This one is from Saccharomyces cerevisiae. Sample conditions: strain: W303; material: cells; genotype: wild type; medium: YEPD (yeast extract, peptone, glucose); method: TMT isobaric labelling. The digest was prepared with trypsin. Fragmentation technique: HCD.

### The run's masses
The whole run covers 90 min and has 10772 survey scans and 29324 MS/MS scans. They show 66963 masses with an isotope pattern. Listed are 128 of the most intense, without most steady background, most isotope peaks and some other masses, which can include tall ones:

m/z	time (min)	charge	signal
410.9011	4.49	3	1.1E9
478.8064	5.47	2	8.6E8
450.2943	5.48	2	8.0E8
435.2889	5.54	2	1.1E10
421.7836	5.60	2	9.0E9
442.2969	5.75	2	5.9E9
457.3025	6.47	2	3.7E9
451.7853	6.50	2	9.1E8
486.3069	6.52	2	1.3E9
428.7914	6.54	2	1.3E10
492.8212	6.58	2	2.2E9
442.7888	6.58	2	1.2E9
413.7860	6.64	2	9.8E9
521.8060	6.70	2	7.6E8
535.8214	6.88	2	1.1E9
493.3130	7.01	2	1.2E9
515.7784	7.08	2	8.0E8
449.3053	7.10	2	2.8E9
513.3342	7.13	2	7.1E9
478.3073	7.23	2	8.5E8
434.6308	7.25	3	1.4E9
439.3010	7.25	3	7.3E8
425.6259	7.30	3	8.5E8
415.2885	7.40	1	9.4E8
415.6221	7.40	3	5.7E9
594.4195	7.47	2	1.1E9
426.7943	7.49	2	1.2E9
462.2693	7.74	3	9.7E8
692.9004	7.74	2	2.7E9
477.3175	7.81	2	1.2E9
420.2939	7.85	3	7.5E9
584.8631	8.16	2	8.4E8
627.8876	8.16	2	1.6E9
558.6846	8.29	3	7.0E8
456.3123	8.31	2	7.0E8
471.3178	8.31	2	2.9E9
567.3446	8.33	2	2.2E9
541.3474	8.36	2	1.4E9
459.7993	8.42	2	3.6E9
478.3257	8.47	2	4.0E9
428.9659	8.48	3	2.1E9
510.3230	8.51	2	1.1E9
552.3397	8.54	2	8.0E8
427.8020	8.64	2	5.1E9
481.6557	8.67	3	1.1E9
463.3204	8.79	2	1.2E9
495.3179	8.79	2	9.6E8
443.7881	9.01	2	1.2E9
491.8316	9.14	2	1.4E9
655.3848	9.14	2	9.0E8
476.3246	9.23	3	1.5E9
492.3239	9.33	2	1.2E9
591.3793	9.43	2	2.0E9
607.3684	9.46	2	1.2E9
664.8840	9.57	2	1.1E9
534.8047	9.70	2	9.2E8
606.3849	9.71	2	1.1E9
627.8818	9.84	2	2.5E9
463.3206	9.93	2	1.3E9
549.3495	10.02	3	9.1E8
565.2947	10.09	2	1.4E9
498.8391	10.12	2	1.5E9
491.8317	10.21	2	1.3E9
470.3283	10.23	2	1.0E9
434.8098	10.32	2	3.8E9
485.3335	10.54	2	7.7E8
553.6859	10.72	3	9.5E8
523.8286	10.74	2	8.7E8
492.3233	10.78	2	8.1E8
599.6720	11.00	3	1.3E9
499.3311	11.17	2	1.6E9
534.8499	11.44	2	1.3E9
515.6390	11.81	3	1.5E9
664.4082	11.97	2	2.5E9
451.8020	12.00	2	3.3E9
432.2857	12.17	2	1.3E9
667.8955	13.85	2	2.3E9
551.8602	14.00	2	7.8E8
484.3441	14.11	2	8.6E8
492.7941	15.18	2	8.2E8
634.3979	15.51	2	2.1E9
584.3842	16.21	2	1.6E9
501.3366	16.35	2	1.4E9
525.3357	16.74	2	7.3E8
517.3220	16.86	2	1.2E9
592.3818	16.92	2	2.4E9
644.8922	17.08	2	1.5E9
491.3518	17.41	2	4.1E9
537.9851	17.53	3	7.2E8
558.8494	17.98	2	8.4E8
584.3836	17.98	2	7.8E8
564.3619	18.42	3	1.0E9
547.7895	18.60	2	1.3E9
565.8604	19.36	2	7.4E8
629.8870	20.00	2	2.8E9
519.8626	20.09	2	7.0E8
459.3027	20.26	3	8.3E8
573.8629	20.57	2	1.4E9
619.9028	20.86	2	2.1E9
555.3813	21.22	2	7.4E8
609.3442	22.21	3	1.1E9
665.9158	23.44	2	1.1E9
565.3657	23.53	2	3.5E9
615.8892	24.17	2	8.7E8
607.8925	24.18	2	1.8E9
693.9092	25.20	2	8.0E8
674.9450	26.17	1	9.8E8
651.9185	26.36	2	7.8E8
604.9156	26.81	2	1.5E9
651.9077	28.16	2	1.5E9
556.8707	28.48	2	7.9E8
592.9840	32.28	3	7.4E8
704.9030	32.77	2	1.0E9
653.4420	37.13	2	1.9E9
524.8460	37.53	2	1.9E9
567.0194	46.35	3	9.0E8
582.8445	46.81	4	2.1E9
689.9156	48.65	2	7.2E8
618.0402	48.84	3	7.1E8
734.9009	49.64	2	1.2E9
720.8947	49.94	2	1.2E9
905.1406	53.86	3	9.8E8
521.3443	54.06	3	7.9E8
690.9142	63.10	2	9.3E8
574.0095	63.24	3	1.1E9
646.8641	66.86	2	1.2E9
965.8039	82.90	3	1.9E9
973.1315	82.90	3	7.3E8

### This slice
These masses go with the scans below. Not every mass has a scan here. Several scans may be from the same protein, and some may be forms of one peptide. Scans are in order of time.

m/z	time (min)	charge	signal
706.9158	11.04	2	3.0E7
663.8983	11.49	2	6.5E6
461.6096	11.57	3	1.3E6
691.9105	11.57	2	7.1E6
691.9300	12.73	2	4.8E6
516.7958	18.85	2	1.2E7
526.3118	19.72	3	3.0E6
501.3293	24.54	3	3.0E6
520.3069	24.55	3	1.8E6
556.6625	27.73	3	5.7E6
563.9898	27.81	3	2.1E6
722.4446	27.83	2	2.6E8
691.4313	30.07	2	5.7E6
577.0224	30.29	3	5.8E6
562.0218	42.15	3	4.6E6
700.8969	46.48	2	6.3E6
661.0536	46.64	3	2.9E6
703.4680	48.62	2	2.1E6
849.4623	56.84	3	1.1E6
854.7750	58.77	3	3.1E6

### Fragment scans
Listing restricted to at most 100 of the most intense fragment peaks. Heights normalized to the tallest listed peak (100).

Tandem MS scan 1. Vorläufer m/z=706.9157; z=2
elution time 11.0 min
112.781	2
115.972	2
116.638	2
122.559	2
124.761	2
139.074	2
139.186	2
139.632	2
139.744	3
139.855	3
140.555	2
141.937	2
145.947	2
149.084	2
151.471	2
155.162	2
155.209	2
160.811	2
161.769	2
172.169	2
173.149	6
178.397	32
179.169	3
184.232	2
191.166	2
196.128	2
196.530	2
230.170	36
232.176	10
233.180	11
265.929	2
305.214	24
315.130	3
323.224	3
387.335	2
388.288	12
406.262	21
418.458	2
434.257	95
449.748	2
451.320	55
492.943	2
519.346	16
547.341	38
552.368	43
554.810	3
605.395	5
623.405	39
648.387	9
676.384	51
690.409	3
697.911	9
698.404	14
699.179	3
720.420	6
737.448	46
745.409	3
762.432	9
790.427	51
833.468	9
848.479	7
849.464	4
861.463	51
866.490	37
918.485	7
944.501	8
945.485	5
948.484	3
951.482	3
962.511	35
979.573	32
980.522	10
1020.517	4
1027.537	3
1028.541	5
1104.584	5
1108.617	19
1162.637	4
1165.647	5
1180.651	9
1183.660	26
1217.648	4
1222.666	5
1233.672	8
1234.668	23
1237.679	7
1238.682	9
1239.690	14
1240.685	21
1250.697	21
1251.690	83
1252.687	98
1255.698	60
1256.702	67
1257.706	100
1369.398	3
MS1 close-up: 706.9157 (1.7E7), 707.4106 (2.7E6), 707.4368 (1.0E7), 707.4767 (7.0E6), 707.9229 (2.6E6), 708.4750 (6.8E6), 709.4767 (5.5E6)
Likeliest peptide: (tmtpro)-EIENATK(tmtpro)
Match probability: 99%
Protein: Small ribosomal subunit protein eS1B (RPS1B, P23248) (or a close relative)
Assignments: 305.214: tag ion, 315.130: internal-ENA, 406.262: a1, 434.257: b1, 451.320: y1, 519.346: a2, 547.341: b2, 552.368: y2, 605.395: y3-H2O, 623.405: y3, 648.387: a3, 676.384: b3, 697.911: p-H2O 2+, 698.404: p-NH3 2+, 720.420: y4-NH3, 737.448: y4, 762.432: a4, 790.427: b4, 833.468: a5, 848.479: y5-H2O, 849.464: y5-NH3, 861.463: b5, 866.490: y5, 944.501: b6-H2O, 945.485: b6-NH3, 962.511: b6, 979.573: y6

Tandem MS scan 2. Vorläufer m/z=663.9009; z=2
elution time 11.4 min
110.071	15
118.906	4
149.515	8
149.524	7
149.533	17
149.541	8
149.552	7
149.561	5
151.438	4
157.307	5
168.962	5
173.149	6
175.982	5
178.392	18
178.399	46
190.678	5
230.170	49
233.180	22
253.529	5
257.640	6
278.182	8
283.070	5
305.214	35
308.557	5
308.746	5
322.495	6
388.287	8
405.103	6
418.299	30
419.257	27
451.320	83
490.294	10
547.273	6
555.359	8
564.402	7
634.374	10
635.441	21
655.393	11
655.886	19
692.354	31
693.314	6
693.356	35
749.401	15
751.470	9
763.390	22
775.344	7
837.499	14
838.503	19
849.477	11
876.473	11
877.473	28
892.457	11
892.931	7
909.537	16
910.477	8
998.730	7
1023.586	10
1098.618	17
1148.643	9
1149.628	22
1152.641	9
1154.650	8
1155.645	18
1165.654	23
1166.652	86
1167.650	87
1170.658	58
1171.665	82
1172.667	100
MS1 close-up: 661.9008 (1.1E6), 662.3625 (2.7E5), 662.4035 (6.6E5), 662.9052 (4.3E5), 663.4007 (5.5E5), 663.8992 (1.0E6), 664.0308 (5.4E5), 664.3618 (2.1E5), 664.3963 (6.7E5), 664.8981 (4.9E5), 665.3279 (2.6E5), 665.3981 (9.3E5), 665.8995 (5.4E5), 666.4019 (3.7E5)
Likeliest peptide: (tmtpro)-NASDALK(tmtpro)
Match probability: 95%
Protein: Small ribosomal subunit protein eS1B (RPS1B, P23248)
Assignments: 305.214: tag ion, 419.257: b1, 451.320: y1, 490.294: b2, 564.402: y2, 635.441: y3, 692.354: b4, 763.390: b5, 837.499: y5, 876.473: b6

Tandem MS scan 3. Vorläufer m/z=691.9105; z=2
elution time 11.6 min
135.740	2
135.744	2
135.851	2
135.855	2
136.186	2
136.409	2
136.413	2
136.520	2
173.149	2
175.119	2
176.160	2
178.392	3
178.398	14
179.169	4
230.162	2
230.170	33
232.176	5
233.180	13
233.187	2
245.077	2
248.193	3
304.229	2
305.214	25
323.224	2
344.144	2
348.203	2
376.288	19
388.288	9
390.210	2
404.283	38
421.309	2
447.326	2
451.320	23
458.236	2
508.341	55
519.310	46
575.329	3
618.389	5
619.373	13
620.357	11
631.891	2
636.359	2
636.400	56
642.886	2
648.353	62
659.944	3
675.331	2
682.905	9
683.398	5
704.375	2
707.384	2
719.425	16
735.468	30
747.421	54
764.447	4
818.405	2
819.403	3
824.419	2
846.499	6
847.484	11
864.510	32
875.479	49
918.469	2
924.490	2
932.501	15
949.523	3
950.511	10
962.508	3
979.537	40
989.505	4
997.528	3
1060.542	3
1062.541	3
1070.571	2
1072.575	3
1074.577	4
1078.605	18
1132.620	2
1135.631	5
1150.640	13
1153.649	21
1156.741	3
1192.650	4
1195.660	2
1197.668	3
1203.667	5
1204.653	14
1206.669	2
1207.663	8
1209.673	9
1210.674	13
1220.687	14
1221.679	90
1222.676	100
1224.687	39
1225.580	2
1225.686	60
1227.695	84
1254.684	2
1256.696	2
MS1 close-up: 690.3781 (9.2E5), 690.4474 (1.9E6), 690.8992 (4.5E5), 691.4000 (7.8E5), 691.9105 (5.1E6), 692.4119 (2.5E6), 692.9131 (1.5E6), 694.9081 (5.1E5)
Likeliest peptide: (tmtpro)-VDEVQGK(tmtpro)
Match probability: 99%
Protein: Small ribosomal subunit protein eS1B (RPS1B, P23248) (or a close relative)
Assignments: 245.077: internal-DE, 305.214: tag ion, 344.144: internal-DEV, 376.288: a1, 404.283: b1, 451.320: y1, 508.341: y2, 519.310: b2, 618.389: y3-H2O, 619.373: y3-NH3, 620.357: a3, 636.400: y3, 648.353: b3, 682.905: p-H2O 2+, 683.398: p-NH3 2+, 719.425: a4, 735.468: y4, 747.421: b4, 846.499: y5-H2O, 847.484: y5-NH3, 864.510: y5, 875.479: b5, 932.501: b6, 962.508: y6-NH3, 979.537: y6

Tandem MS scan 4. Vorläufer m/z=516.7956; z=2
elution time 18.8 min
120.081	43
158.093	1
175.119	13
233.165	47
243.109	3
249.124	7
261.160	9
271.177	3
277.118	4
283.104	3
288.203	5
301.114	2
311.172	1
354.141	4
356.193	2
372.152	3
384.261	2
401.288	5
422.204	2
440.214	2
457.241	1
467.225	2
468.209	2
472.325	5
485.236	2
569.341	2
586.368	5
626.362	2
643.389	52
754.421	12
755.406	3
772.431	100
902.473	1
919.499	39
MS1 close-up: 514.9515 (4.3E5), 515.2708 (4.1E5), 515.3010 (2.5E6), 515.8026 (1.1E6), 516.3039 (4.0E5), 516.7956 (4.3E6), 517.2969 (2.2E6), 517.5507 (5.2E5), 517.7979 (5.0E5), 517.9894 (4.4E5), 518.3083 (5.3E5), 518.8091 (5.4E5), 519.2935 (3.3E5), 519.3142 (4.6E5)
Likeliest peptide: no confident match

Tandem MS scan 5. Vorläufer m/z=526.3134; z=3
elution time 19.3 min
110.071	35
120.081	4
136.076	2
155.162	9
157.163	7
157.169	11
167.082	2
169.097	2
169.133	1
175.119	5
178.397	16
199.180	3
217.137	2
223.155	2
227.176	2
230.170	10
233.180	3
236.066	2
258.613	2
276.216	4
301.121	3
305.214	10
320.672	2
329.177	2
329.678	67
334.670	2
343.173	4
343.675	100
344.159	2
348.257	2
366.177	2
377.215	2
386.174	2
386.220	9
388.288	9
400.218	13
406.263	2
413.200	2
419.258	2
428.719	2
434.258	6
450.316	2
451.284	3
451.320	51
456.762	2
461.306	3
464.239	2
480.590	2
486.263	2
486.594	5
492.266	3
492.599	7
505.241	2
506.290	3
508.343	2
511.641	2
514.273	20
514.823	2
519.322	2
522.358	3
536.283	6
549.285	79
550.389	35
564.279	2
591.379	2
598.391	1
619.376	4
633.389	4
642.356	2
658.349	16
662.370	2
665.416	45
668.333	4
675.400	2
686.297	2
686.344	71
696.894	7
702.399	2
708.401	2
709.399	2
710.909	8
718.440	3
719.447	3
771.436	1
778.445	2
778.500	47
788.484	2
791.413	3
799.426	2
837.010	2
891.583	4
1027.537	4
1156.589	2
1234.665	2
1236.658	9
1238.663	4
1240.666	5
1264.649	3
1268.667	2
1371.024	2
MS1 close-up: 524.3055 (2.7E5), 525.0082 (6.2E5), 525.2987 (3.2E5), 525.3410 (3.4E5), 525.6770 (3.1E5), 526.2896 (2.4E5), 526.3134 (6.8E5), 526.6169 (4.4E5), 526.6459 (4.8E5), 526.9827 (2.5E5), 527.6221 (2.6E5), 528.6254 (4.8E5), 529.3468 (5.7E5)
Likeliest peptide: (tmtpro)-EDHILDVK(tmtpro)
Match probability: 99%
Protein: Dihydrolipoyl dehydrogenase, mitochondrial (LPD1, P09624)
Assignments: 110.071: Imm-H, 199.180: internal-IL-CO, 227.176: internal-IL, 305.214: tag ion, 334.670: b3-H2O 2+, 343.675: b3 2+, 366.177: internal-DHI, 400.218: b4 2+, 406.263: a1, 434.258: b1, 451.320: y1, 456.762: b5 2+, 514.273: b6 2+, 514.823: y6 2+, 549.285: b2, 550.389: y2, 658.349: a3, 665.416: y3, 668.333: b3-H2O, 686.344: b3, 771.436: a4, 778.500: y4, 799.426: b4, 891.583: y5, 1027.537: b6

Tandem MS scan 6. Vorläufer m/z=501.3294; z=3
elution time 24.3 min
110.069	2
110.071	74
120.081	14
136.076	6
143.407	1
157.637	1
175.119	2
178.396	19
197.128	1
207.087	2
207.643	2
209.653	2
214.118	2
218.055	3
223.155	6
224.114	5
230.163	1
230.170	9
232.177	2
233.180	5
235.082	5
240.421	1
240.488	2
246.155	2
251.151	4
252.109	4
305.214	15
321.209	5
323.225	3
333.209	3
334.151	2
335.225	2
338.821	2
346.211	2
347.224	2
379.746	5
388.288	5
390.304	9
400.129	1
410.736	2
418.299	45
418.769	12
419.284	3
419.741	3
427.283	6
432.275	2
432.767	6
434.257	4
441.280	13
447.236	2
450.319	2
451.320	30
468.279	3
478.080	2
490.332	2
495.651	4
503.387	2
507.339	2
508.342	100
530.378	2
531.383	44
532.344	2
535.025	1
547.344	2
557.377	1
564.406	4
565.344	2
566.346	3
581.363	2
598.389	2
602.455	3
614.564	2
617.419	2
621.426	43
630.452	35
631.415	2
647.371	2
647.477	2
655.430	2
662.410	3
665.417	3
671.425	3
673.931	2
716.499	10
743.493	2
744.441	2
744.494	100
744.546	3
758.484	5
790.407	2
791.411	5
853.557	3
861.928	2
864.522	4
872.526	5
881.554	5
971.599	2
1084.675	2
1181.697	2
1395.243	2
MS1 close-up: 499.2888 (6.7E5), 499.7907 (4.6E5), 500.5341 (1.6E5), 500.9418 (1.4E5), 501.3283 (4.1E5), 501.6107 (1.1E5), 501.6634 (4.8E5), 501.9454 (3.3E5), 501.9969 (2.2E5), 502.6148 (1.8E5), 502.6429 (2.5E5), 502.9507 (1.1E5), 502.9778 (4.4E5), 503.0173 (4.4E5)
Likeliest peptide: (tmtpro)-IIVNHLGK(tmtpro)
Match probability: 99%
Protein: T-complex protein 1 subunit theta (CCT8, P47079)
Assignments: 110.071: Imm-H, 214.118: internal-VN, 223.155: internal-HL-CO, 224.114: internal-NH-CO, 251.151: internal-HL, 252.109: internal-NH, 305.214: tag ion, 379.746: y4 2+, 390.304: a1, 418.299: b1, 432.275: b5-H2O 2+, 432.767: b5-NH3 2+, 441.280: b5 2+, 451.320: y1, 490.332: y2-H2O, 495.651: p-NH3 3+, 503.387: a2, 508.342: y2, 531.383: b2, 602.455: a3, 621.426: y3, 630.452: b3, 716.499: a4, 744.494: b4, 758.484: y4, 853.557: a5, 864.522: b5-NH3, 872.526: y5, 881.554: b5, 971.599: y6, 1084.675: y7

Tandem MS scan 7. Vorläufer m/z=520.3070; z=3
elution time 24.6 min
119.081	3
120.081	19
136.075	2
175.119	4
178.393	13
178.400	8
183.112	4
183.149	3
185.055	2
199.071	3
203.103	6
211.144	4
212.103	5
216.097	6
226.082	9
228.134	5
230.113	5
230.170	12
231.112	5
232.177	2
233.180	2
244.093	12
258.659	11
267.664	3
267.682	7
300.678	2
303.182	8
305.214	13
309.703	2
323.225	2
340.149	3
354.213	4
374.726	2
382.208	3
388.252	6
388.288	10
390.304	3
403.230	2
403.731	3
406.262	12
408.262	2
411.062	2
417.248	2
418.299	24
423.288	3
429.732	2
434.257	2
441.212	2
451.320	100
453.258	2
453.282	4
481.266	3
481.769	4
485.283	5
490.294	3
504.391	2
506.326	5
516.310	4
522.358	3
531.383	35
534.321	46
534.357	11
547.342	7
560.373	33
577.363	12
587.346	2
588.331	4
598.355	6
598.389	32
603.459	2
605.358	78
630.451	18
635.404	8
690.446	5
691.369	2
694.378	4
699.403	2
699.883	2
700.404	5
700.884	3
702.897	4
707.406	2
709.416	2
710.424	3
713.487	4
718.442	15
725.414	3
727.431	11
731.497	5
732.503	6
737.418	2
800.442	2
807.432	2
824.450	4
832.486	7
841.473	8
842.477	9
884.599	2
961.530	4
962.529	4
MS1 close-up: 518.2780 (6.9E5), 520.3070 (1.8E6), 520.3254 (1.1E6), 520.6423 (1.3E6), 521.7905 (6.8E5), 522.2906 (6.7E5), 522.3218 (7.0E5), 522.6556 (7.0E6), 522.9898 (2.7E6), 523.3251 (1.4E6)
Likeliest peptide: (tmtpro)-TQALNEFK(tmtpro)
Match probability: 99%
Protein: ATP-dependent RNA helicase DBP3 (DBP3, P20447)
Assignments: 120.081: Imm-F, 216.097: internal-NE-CO, 226.082: internal-NE-H2O, 228.134: internal-LN, 244.093: internal-NE, 305.214: tag ion, 406.262: b1, 451.320: y1, 506.326: a2, 516.310: b2-H2O, 534.321: b2, 577.363: a3, 587.346: b3-H2O, 588.331: b3-NH3, 598.389: y2, 605.358: b3, 690.446: a4, 709.416: y3-H2O, 718.442: b4, 727.431: y3, 824.450: y4-NH3, 832.486: b5, 841.473: y4, 842.477: y4 iso1, 961.530: b6, 962.529: b6 iso1

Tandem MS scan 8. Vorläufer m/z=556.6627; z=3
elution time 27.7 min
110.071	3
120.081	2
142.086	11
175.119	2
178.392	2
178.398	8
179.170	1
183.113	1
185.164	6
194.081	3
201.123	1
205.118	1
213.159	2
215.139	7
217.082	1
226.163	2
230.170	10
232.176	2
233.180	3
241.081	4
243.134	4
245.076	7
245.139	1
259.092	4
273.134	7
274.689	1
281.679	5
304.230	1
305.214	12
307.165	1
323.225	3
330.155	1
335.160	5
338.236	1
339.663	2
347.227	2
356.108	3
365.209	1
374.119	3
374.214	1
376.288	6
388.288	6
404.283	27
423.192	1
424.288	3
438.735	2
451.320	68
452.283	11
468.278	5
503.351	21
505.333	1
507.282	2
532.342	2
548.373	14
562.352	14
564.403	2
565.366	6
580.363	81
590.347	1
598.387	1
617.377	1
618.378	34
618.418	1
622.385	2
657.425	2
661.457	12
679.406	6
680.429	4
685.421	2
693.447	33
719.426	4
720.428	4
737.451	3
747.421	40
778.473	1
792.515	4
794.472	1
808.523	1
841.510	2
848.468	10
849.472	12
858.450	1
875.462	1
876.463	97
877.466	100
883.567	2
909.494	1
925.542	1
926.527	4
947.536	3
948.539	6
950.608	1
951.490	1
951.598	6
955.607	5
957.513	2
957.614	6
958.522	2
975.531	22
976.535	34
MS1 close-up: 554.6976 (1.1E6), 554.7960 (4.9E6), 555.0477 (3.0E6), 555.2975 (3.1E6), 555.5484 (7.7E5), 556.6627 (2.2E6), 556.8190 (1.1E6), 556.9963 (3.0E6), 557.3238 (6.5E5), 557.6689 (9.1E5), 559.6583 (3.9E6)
Likeliest peptide: (tmtpro)-VVDEEVIEK(tmtpro)
Match probability: 99%
Protein: ATP-dependent RNA helicase DBP3 (DBP3, P20447)
Assignments: 185.164: internal-VI-CO, 213.159: internal-VI, 215.139: internal-IE-CO, 217.082: internal-DE-CO, 226.163: y1 2+, 241.081: internal-EE-H2O, 243.134: internal-IE, 245.076: internal-DE, 259.092: internal-EE, 281.679: y2-H2O 2+, 305.214: tag ion, 347.227: y3 2+, 356.108: internal-DEE-H2O, 374.119: internal-DEE, 376.288: a1, 404.283: b1, 451.320: y1, 503.351: b2, 562.352: y2-H2O, 580.363: y2, 618.378: b3, 693.447: y3, 719.426: a4, 747.421: b4, 792.515: y4, 848.468: a5, 858.450: b5-H2O, 876.463: b5, 877.466: b5 iso1, 947.536: a6, 957.513: b6-H2O, 958.522: b6-H2O iso1, 975.531: b6

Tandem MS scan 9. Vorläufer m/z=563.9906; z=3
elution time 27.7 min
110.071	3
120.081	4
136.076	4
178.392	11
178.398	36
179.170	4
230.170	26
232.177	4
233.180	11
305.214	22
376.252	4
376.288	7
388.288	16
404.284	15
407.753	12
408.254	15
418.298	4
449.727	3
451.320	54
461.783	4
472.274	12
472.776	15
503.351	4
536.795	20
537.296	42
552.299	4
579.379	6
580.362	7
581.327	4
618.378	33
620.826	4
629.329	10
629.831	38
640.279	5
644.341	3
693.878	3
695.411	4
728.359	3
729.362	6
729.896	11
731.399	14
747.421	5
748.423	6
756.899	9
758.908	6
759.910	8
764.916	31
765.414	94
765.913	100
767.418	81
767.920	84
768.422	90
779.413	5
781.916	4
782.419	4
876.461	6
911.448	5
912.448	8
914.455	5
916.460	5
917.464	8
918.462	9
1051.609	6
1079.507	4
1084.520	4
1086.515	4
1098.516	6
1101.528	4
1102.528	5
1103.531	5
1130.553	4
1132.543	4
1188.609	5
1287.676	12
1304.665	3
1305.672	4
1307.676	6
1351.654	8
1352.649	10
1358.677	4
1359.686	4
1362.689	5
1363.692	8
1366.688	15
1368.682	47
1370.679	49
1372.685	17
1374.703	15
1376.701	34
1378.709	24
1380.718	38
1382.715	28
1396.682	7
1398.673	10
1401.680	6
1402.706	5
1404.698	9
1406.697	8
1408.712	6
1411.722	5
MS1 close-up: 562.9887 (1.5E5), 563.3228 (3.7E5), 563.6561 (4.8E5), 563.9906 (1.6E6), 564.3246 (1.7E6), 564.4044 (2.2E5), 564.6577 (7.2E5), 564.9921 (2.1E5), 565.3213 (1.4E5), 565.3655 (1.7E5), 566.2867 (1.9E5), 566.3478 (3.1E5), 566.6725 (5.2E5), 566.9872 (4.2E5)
Likeliest peptide: (tmtpro)-VVDEEVIEK(tmtpro) with a sodium ion in place of a proton (+21.982 Da); the site is not settled
Match probability: 40%
Protein: ATP-dependent RNA helicase DBP3 (DBP3, P20447), if the peptide is right
Assignments: 305.214: tag ion, 376.288: a1, 404.284: b1, 407.753: y4 2+, 451.320: y1, 472.274: y5 2+, 503.351: b2, 536.795: y6 2+, 618.378: b3, 747.421: b4, 876.461: b5

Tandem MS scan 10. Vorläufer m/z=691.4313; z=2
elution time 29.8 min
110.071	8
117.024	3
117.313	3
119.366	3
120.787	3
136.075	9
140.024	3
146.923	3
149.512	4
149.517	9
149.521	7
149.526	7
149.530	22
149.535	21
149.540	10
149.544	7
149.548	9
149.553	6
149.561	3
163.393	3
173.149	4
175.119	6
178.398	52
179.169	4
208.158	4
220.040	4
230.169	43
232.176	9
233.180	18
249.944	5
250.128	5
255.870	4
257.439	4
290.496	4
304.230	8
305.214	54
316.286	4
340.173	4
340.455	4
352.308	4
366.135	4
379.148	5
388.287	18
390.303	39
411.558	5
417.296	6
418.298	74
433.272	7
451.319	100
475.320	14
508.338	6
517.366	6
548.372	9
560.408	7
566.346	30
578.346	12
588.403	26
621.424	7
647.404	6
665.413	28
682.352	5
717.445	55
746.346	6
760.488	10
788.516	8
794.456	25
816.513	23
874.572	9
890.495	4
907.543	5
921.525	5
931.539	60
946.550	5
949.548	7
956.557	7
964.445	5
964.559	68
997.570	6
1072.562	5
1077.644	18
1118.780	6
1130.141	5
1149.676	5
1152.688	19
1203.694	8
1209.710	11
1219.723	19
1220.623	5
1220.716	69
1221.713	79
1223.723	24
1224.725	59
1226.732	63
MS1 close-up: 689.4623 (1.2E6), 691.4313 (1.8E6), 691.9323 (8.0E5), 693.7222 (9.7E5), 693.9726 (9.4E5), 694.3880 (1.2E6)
Likeliest peptide: (tmtpro)-IGLEVDK(tmtpro)
Match probability: 99%
Protein: Dihydrolipoyl dehydrogenase, mitochondrial (LPD1, P09624)
Assignments: 305.214: tag ion, 390.303: a1, 418.298: b1, 451.319: y1, 475.320: b2, 560.408: a3, 566.346: y2, 588.403: b3, 647.404: y3-H2O, 665.413: y3, 717.445: b4, 788.516: a5, 794.456: y4, 816.513: b5, 907.543: y5, 931.539: b6, 946.550: y6-H2O, 964.559: y6

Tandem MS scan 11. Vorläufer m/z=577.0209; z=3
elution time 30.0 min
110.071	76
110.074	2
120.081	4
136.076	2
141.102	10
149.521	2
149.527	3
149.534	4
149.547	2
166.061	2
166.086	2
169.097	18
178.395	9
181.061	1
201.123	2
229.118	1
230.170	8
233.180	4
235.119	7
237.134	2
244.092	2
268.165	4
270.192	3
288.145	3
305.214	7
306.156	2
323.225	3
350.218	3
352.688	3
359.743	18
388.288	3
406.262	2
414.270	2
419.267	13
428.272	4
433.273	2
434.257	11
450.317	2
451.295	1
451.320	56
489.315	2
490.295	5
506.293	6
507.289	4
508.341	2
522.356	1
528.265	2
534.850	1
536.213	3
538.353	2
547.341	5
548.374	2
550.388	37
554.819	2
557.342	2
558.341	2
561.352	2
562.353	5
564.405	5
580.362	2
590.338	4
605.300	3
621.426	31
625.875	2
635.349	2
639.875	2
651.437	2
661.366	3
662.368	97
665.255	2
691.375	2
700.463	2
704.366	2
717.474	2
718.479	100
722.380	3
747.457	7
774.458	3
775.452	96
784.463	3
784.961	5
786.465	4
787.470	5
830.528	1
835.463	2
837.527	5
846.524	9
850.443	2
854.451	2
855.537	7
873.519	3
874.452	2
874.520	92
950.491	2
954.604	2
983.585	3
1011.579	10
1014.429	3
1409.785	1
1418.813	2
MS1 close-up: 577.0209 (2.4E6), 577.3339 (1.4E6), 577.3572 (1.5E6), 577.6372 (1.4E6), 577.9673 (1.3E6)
Likeliest peptide: (tmtpro)-ELDIVHPAVK(tmtpro)
Match probability: 99%
Protein: T-complex protein 1 subunit theta (CCT8, P47079)
Assignments: 110.071: Imm-H, 141.102: internal-PA-CO, 169.097: internal-PA, 201.123: internal-LD-CO, 229.118: internal-LD, 235.119: internal-HP, 237.134: internal-VH, 268.165: internal-PAV, 305.214: tag ion, 306.156: internal-HPA, 350.218: internal-IVH, 359.743: y4 2+, 406.262: a1, 428.272: y5 2+, 434.257: b1, 451.320: y1, 506.293: b6 2+, 547.341: b2, 550.388: y2, 554.819: b7 2+, 590.338: b8 2+, 621.426: y3, 639.875: b9 2+, 662.368: b3, 700.463: y4-H2O, 718.479: y4, 747.457: a4, 775.452: b4, 846.524: a5, 855.537: y5, 874.520: b5, 954.604: y6, 983.585: a6, 1011.579: b6

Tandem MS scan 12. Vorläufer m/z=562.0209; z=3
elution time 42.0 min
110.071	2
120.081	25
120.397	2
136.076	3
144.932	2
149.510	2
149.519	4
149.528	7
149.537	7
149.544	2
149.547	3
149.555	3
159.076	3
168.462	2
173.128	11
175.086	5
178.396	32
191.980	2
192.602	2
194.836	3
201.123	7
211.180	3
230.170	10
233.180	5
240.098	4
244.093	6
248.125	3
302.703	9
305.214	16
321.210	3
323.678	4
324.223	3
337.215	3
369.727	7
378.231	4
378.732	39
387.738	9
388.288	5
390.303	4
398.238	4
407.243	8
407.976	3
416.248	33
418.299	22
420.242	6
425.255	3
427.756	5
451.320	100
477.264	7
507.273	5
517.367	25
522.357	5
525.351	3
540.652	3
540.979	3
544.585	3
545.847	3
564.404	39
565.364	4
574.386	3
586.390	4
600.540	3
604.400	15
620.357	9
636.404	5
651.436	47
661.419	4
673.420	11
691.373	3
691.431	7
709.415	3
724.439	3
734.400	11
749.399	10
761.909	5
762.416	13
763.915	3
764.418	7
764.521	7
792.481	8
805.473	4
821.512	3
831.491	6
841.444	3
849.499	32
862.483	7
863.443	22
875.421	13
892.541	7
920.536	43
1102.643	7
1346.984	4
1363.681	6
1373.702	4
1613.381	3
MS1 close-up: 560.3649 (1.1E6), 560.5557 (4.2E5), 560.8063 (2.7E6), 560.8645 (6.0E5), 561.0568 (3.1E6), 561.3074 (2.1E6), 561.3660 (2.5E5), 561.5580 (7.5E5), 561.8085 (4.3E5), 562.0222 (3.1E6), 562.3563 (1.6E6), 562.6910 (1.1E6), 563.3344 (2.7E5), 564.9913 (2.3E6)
Likeliest peptide: (tmtpro)-IVSSTGALSLK(tmtpro)
Match probability: 99%
Protein: Dihydrolipoyl dehydrogenase, mitochondrial (LPD1, P09624)
Assignments: 159.076: internal-TG, 173.128: internal-LS-CO, 201.123: internal-LS, 305.214: tag ion, 390.303: a1, 418.299: b1, 451.320: y1, 517.367: b2, 564.404: y2, 586.390: b3-H2O, 604.400: b3, 651.436: y3, 673.420: b4-H2O, 691.431: b4, 764.521: y4, 792.481: b5, 831.491: b6-H2O, 849.499: b6, 892.541: a7, 920.536: b7, 1102.643: b9-H2O

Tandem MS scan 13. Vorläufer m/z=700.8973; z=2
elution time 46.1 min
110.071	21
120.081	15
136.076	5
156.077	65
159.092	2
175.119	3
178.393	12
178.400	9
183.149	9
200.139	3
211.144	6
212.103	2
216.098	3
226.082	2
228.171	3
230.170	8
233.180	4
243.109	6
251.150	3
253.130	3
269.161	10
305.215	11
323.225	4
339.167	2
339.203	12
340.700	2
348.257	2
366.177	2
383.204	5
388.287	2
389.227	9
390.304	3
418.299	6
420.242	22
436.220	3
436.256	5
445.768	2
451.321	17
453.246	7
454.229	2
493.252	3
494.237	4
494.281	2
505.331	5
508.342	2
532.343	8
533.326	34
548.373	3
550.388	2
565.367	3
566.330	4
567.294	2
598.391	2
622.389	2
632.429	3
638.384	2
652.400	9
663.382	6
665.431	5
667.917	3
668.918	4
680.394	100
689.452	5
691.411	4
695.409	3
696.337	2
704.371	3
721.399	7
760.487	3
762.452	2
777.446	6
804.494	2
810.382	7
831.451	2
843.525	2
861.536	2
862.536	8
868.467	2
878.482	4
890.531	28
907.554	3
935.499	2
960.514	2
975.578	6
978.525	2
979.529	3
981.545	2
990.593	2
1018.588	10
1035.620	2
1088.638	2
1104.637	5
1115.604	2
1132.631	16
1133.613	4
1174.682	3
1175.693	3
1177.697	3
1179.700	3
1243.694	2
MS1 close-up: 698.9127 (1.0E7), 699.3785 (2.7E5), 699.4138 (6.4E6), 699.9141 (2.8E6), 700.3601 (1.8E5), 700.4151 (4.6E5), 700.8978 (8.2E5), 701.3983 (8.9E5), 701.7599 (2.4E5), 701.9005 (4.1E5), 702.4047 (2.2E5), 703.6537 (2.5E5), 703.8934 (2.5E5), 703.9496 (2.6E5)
Likeliest peptide: (tmtpro)-DIFPLQNIH
Match probability: 99%
Protein: Small ribosomal subunit protein eS1B (RPS1B, P23248) (or a close relative)
Assignments: 110.071: Imm-H, 120.081: Imm-F, 156.077: y1, 183.149: internal-PL-CO, 211.144: internal-PL, 243.109: internal-QN, 251.150: y2-H2O, 269.161: y2, 305.215: tag ion, 339.203: internal-PLQ, 366.177: y3-NH3, 383.204: y3, 420.242: b1, 453.246: internal-PLQN, 493.252: y4-H2O, 494.237: y4-NH3, 505.331: a2, 533.326: b2, 566.330: internal-PLQNI, 652.400: a3, 680.394: b3, 704.371: y6-NH3, 721.399: y6, 777.446: b4, 862.536: a5, 868.467: y7, 890.531: b5, 981.545: y8, 990.593: a6, 1018.588: b6, 1104.637: a7, 1115.604: b7-NH3, 1132.631: b7

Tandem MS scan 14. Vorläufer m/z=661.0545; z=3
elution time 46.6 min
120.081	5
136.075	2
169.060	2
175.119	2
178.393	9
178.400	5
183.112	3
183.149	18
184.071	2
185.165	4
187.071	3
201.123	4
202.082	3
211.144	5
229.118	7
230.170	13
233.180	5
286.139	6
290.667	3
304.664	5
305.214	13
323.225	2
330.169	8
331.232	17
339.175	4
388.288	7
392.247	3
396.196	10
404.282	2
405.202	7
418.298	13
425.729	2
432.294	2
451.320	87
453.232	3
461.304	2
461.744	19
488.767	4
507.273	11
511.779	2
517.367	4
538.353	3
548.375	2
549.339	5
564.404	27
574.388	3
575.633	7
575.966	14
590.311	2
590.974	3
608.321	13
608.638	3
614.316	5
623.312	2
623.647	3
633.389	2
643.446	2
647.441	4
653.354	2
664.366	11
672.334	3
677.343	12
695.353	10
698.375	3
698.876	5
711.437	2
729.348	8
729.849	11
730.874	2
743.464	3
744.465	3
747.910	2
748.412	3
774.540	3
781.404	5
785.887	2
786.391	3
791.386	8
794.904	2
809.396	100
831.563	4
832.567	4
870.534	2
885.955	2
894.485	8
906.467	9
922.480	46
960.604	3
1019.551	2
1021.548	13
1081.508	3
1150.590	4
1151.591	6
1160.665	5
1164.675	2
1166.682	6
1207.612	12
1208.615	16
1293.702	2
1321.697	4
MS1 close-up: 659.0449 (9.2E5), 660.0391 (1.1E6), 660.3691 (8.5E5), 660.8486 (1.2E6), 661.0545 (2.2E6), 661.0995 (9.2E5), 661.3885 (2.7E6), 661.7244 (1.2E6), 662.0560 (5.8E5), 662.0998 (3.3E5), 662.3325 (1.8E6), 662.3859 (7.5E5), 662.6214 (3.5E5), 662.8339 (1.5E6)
Likeliest peptide: (tmtpro)-SDTSNLVEGLPIK(tmtpro)
Match probability: 99%
Protein: Nucleolar complex-associated protein 3 (NOC3, Q07896)
Assignments: 169.060: internal-EG-H2O, 183.149: internal-LP-CO, 184.071: internal-SN-H2O, 187.071: internal-EG, 201.123: internal-VE-CO, 202.082: internal-SN, 211.144: internal-LP, 229.118: internal-VE, 286.139: internal-VEG, 305.214: tag ion, 331.232: y3 2+, 392.247: b1, 451.320: y1, 507.273: b2, 564.404: y2, 590.311: b3-H2O, 608.321: b3, 643.446: y3-H2O, 677.343: b4-H2O, 695.353: b4, 774.540: y4, 781.404: a5, 791.386: b5-H2O, 809.396: b5, 831.563: y5, 894.485: a6, 922.480: b6, 960.604: y6, 1021.548: b7, 1150.590: b8, 1151.591: b8 iso1, 1207.612: b9, 1208.615: b9 iso1

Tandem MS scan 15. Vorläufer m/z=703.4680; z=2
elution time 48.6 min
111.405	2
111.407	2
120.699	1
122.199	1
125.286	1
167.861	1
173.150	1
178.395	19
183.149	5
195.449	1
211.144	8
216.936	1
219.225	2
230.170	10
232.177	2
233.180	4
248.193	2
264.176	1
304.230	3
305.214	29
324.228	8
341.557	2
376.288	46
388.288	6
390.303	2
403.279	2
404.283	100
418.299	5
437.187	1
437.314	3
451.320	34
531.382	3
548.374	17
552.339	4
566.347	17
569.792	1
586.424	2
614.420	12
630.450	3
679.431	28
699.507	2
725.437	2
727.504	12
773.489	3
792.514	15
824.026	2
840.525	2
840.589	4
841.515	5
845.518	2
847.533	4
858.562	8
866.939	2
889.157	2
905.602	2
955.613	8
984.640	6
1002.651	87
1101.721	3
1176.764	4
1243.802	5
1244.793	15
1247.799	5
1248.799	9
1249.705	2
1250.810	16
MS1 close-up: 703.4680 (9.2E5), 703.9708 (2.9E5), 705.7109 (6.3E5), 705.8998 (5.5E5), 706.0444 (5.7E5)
Likeliest peptide: (tmtpro)-VPLIIDK(tmtpro)
Match probability: 99%
Protein: Coenzyme A biosynthesis protein 3 (CAB3, P36076)
Assignments: 183.149: internal-PL-CO, 211.144: internal-PL, 305.214: tag ion, 324.228: internal-PLI, 376.288: a1, 404.283: b1, 437.314: internal-PLII, 451.320: y1, 552.339: internal-PLIID, 566.347: y2, 586.424: a3, 614.420: b3, 679.431: y3, 699.507: a4, 727.504: b4, 792.514: y4, 840.589: b5, 905.602: y5, 955.613: b6, 984.640: y6-H2O, 1002.651: y6

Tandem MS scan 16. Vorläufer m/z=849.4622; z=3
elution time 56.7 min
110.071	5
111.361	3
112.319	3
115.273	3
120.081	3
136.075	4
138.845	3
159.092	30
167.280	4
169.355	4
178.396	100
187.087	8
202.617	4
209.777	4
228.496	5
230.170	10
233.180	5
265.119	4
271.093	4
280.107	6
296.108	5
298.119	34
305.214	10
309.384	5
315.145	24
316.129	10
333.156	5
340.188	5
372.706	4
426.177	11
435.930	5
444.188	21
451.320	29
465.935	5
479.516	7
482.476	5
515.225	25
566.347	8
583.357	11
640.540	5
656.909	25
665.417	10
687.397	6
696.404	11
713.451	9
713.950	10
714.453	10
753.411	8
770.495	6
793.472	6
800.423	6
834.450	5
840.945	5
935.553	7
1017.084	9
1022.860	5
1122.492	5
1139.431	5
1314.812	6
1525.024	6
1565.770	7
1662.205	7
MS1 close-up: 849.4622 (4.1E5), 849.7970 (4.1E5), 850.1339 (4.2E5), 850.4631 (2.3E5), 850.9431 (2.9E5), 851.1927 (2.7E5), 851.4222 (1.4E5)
Likeliest peptide: (ac)-SWQAYTDNLIGTGK(tmtpro)VDK(tmtpro)
Match probability: 99%
Protein: Profilin (PFY1, P07274)
Assignments: 136.075: Imm-Y, 159.092: Imm-W, 298.119: b2-H2O, 305.214: tag ion, 316.129: b2, 426.177: b3-H2O, 444.188: b3, 451.320: y1, 515.225: b4, 566.347: y2, 656.909: y7 2+, 665.417: y3, 713.451: y8 2+, 713.950: y8 2+ iso1, 714.453: y8 2+ iso2

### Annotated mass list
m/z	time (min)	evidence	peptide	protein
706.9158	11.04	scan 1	(tmtpro)-EIENATK(tmtpro)	RPS1B (or a close relative)
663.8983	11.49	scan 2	(tmtpro)-NASDALK(tmtpro)	RPS1B
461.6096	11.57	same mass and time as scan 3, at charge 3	(tmtpro)-VDEVQGK(tmtpro)	RPS1B (or a close relative)
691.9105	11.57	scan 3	(tmtpro)-VDEVQGK(tmtpro)	RPS1B (or a close relative)
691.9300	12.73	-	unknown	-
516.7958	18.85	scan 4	unknown	-
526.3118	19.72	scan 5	(tmtpro)-EDHILDVK(tmtpro)	LPD1
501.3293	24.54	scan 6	(tmtpro)-IIVNHLGK(tmtpro)	CCT8
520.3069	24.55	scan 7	(tmtpro)-TQALNEFK(tmtpro)	DBP3
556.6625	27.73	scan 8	(tmtpro)-VVDEEVIEK(tmtpro)	DBP3
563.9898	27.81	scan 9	(tmtpro)-VVDEEVIEK(tmtpro) plus a sodium ion in place of a proton (+21.982 Da), site not determined (only a guess)	DBP3, if the peptide is right
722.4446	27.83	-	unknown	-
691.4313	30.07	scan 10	(tmtpro)-IGLEVDK(tmtpro)	LPD1
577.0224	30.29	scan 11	(tmtpro)-ELDIVHPAVK(tmtpro)	CCT8
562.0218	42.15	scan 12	(tmtpro)-IVSSTGALSLK(tmtpro)	LPD1
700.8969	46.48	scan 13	(tmtpro)-DIFPLQNIH	RPS1B (or a close relative)
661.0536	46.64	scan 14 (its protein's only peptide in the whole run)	(tmtpro)-SDTSNLVEGLPIK(tmtpro)	NOC3 (rests on one peptide)
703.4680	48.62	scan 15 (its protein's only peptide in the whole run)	(tmtpro)-VPLIIDK(tmtpro)	CAB3 (rests on one peptide)
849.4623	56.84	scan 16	(ac)-SWQAYTDNLIGTGK(tmtpro)VDK(tmtpro)	PFY1
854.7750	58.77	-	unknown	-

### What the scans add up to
- Scans 1, 2, 3 and 13: 4 peptides of Small ribosomal subunit protein eS1B (RPS1B, P23248). These scans cover residues 56-62, 88-94 and 196-211 of its 255 residues. 3 of the peptides could also come from a close relative.
- Scans 5, 10 and 12: 3 peptides of Dihydrolipoyl dehydrogenase, mitochondrial (LPD1, P09624). These scans cover residues 161-168, 191-201 and 318-324 of its 499 residues.
- Scans 6 and 11: 2 peptides of T-complex protein 1 subunit theta (CCT8, P47079). These scans cover residues 54-61 and 74-83 of its 568 residues.
- Scans 7 and 8: 2 peptides of ATP-dependent RNA helicase DBP3 (DBP3, P20447). These scans cover residues 13-21 and 399-406 of its 523 residues. Scan 9 may belong here too.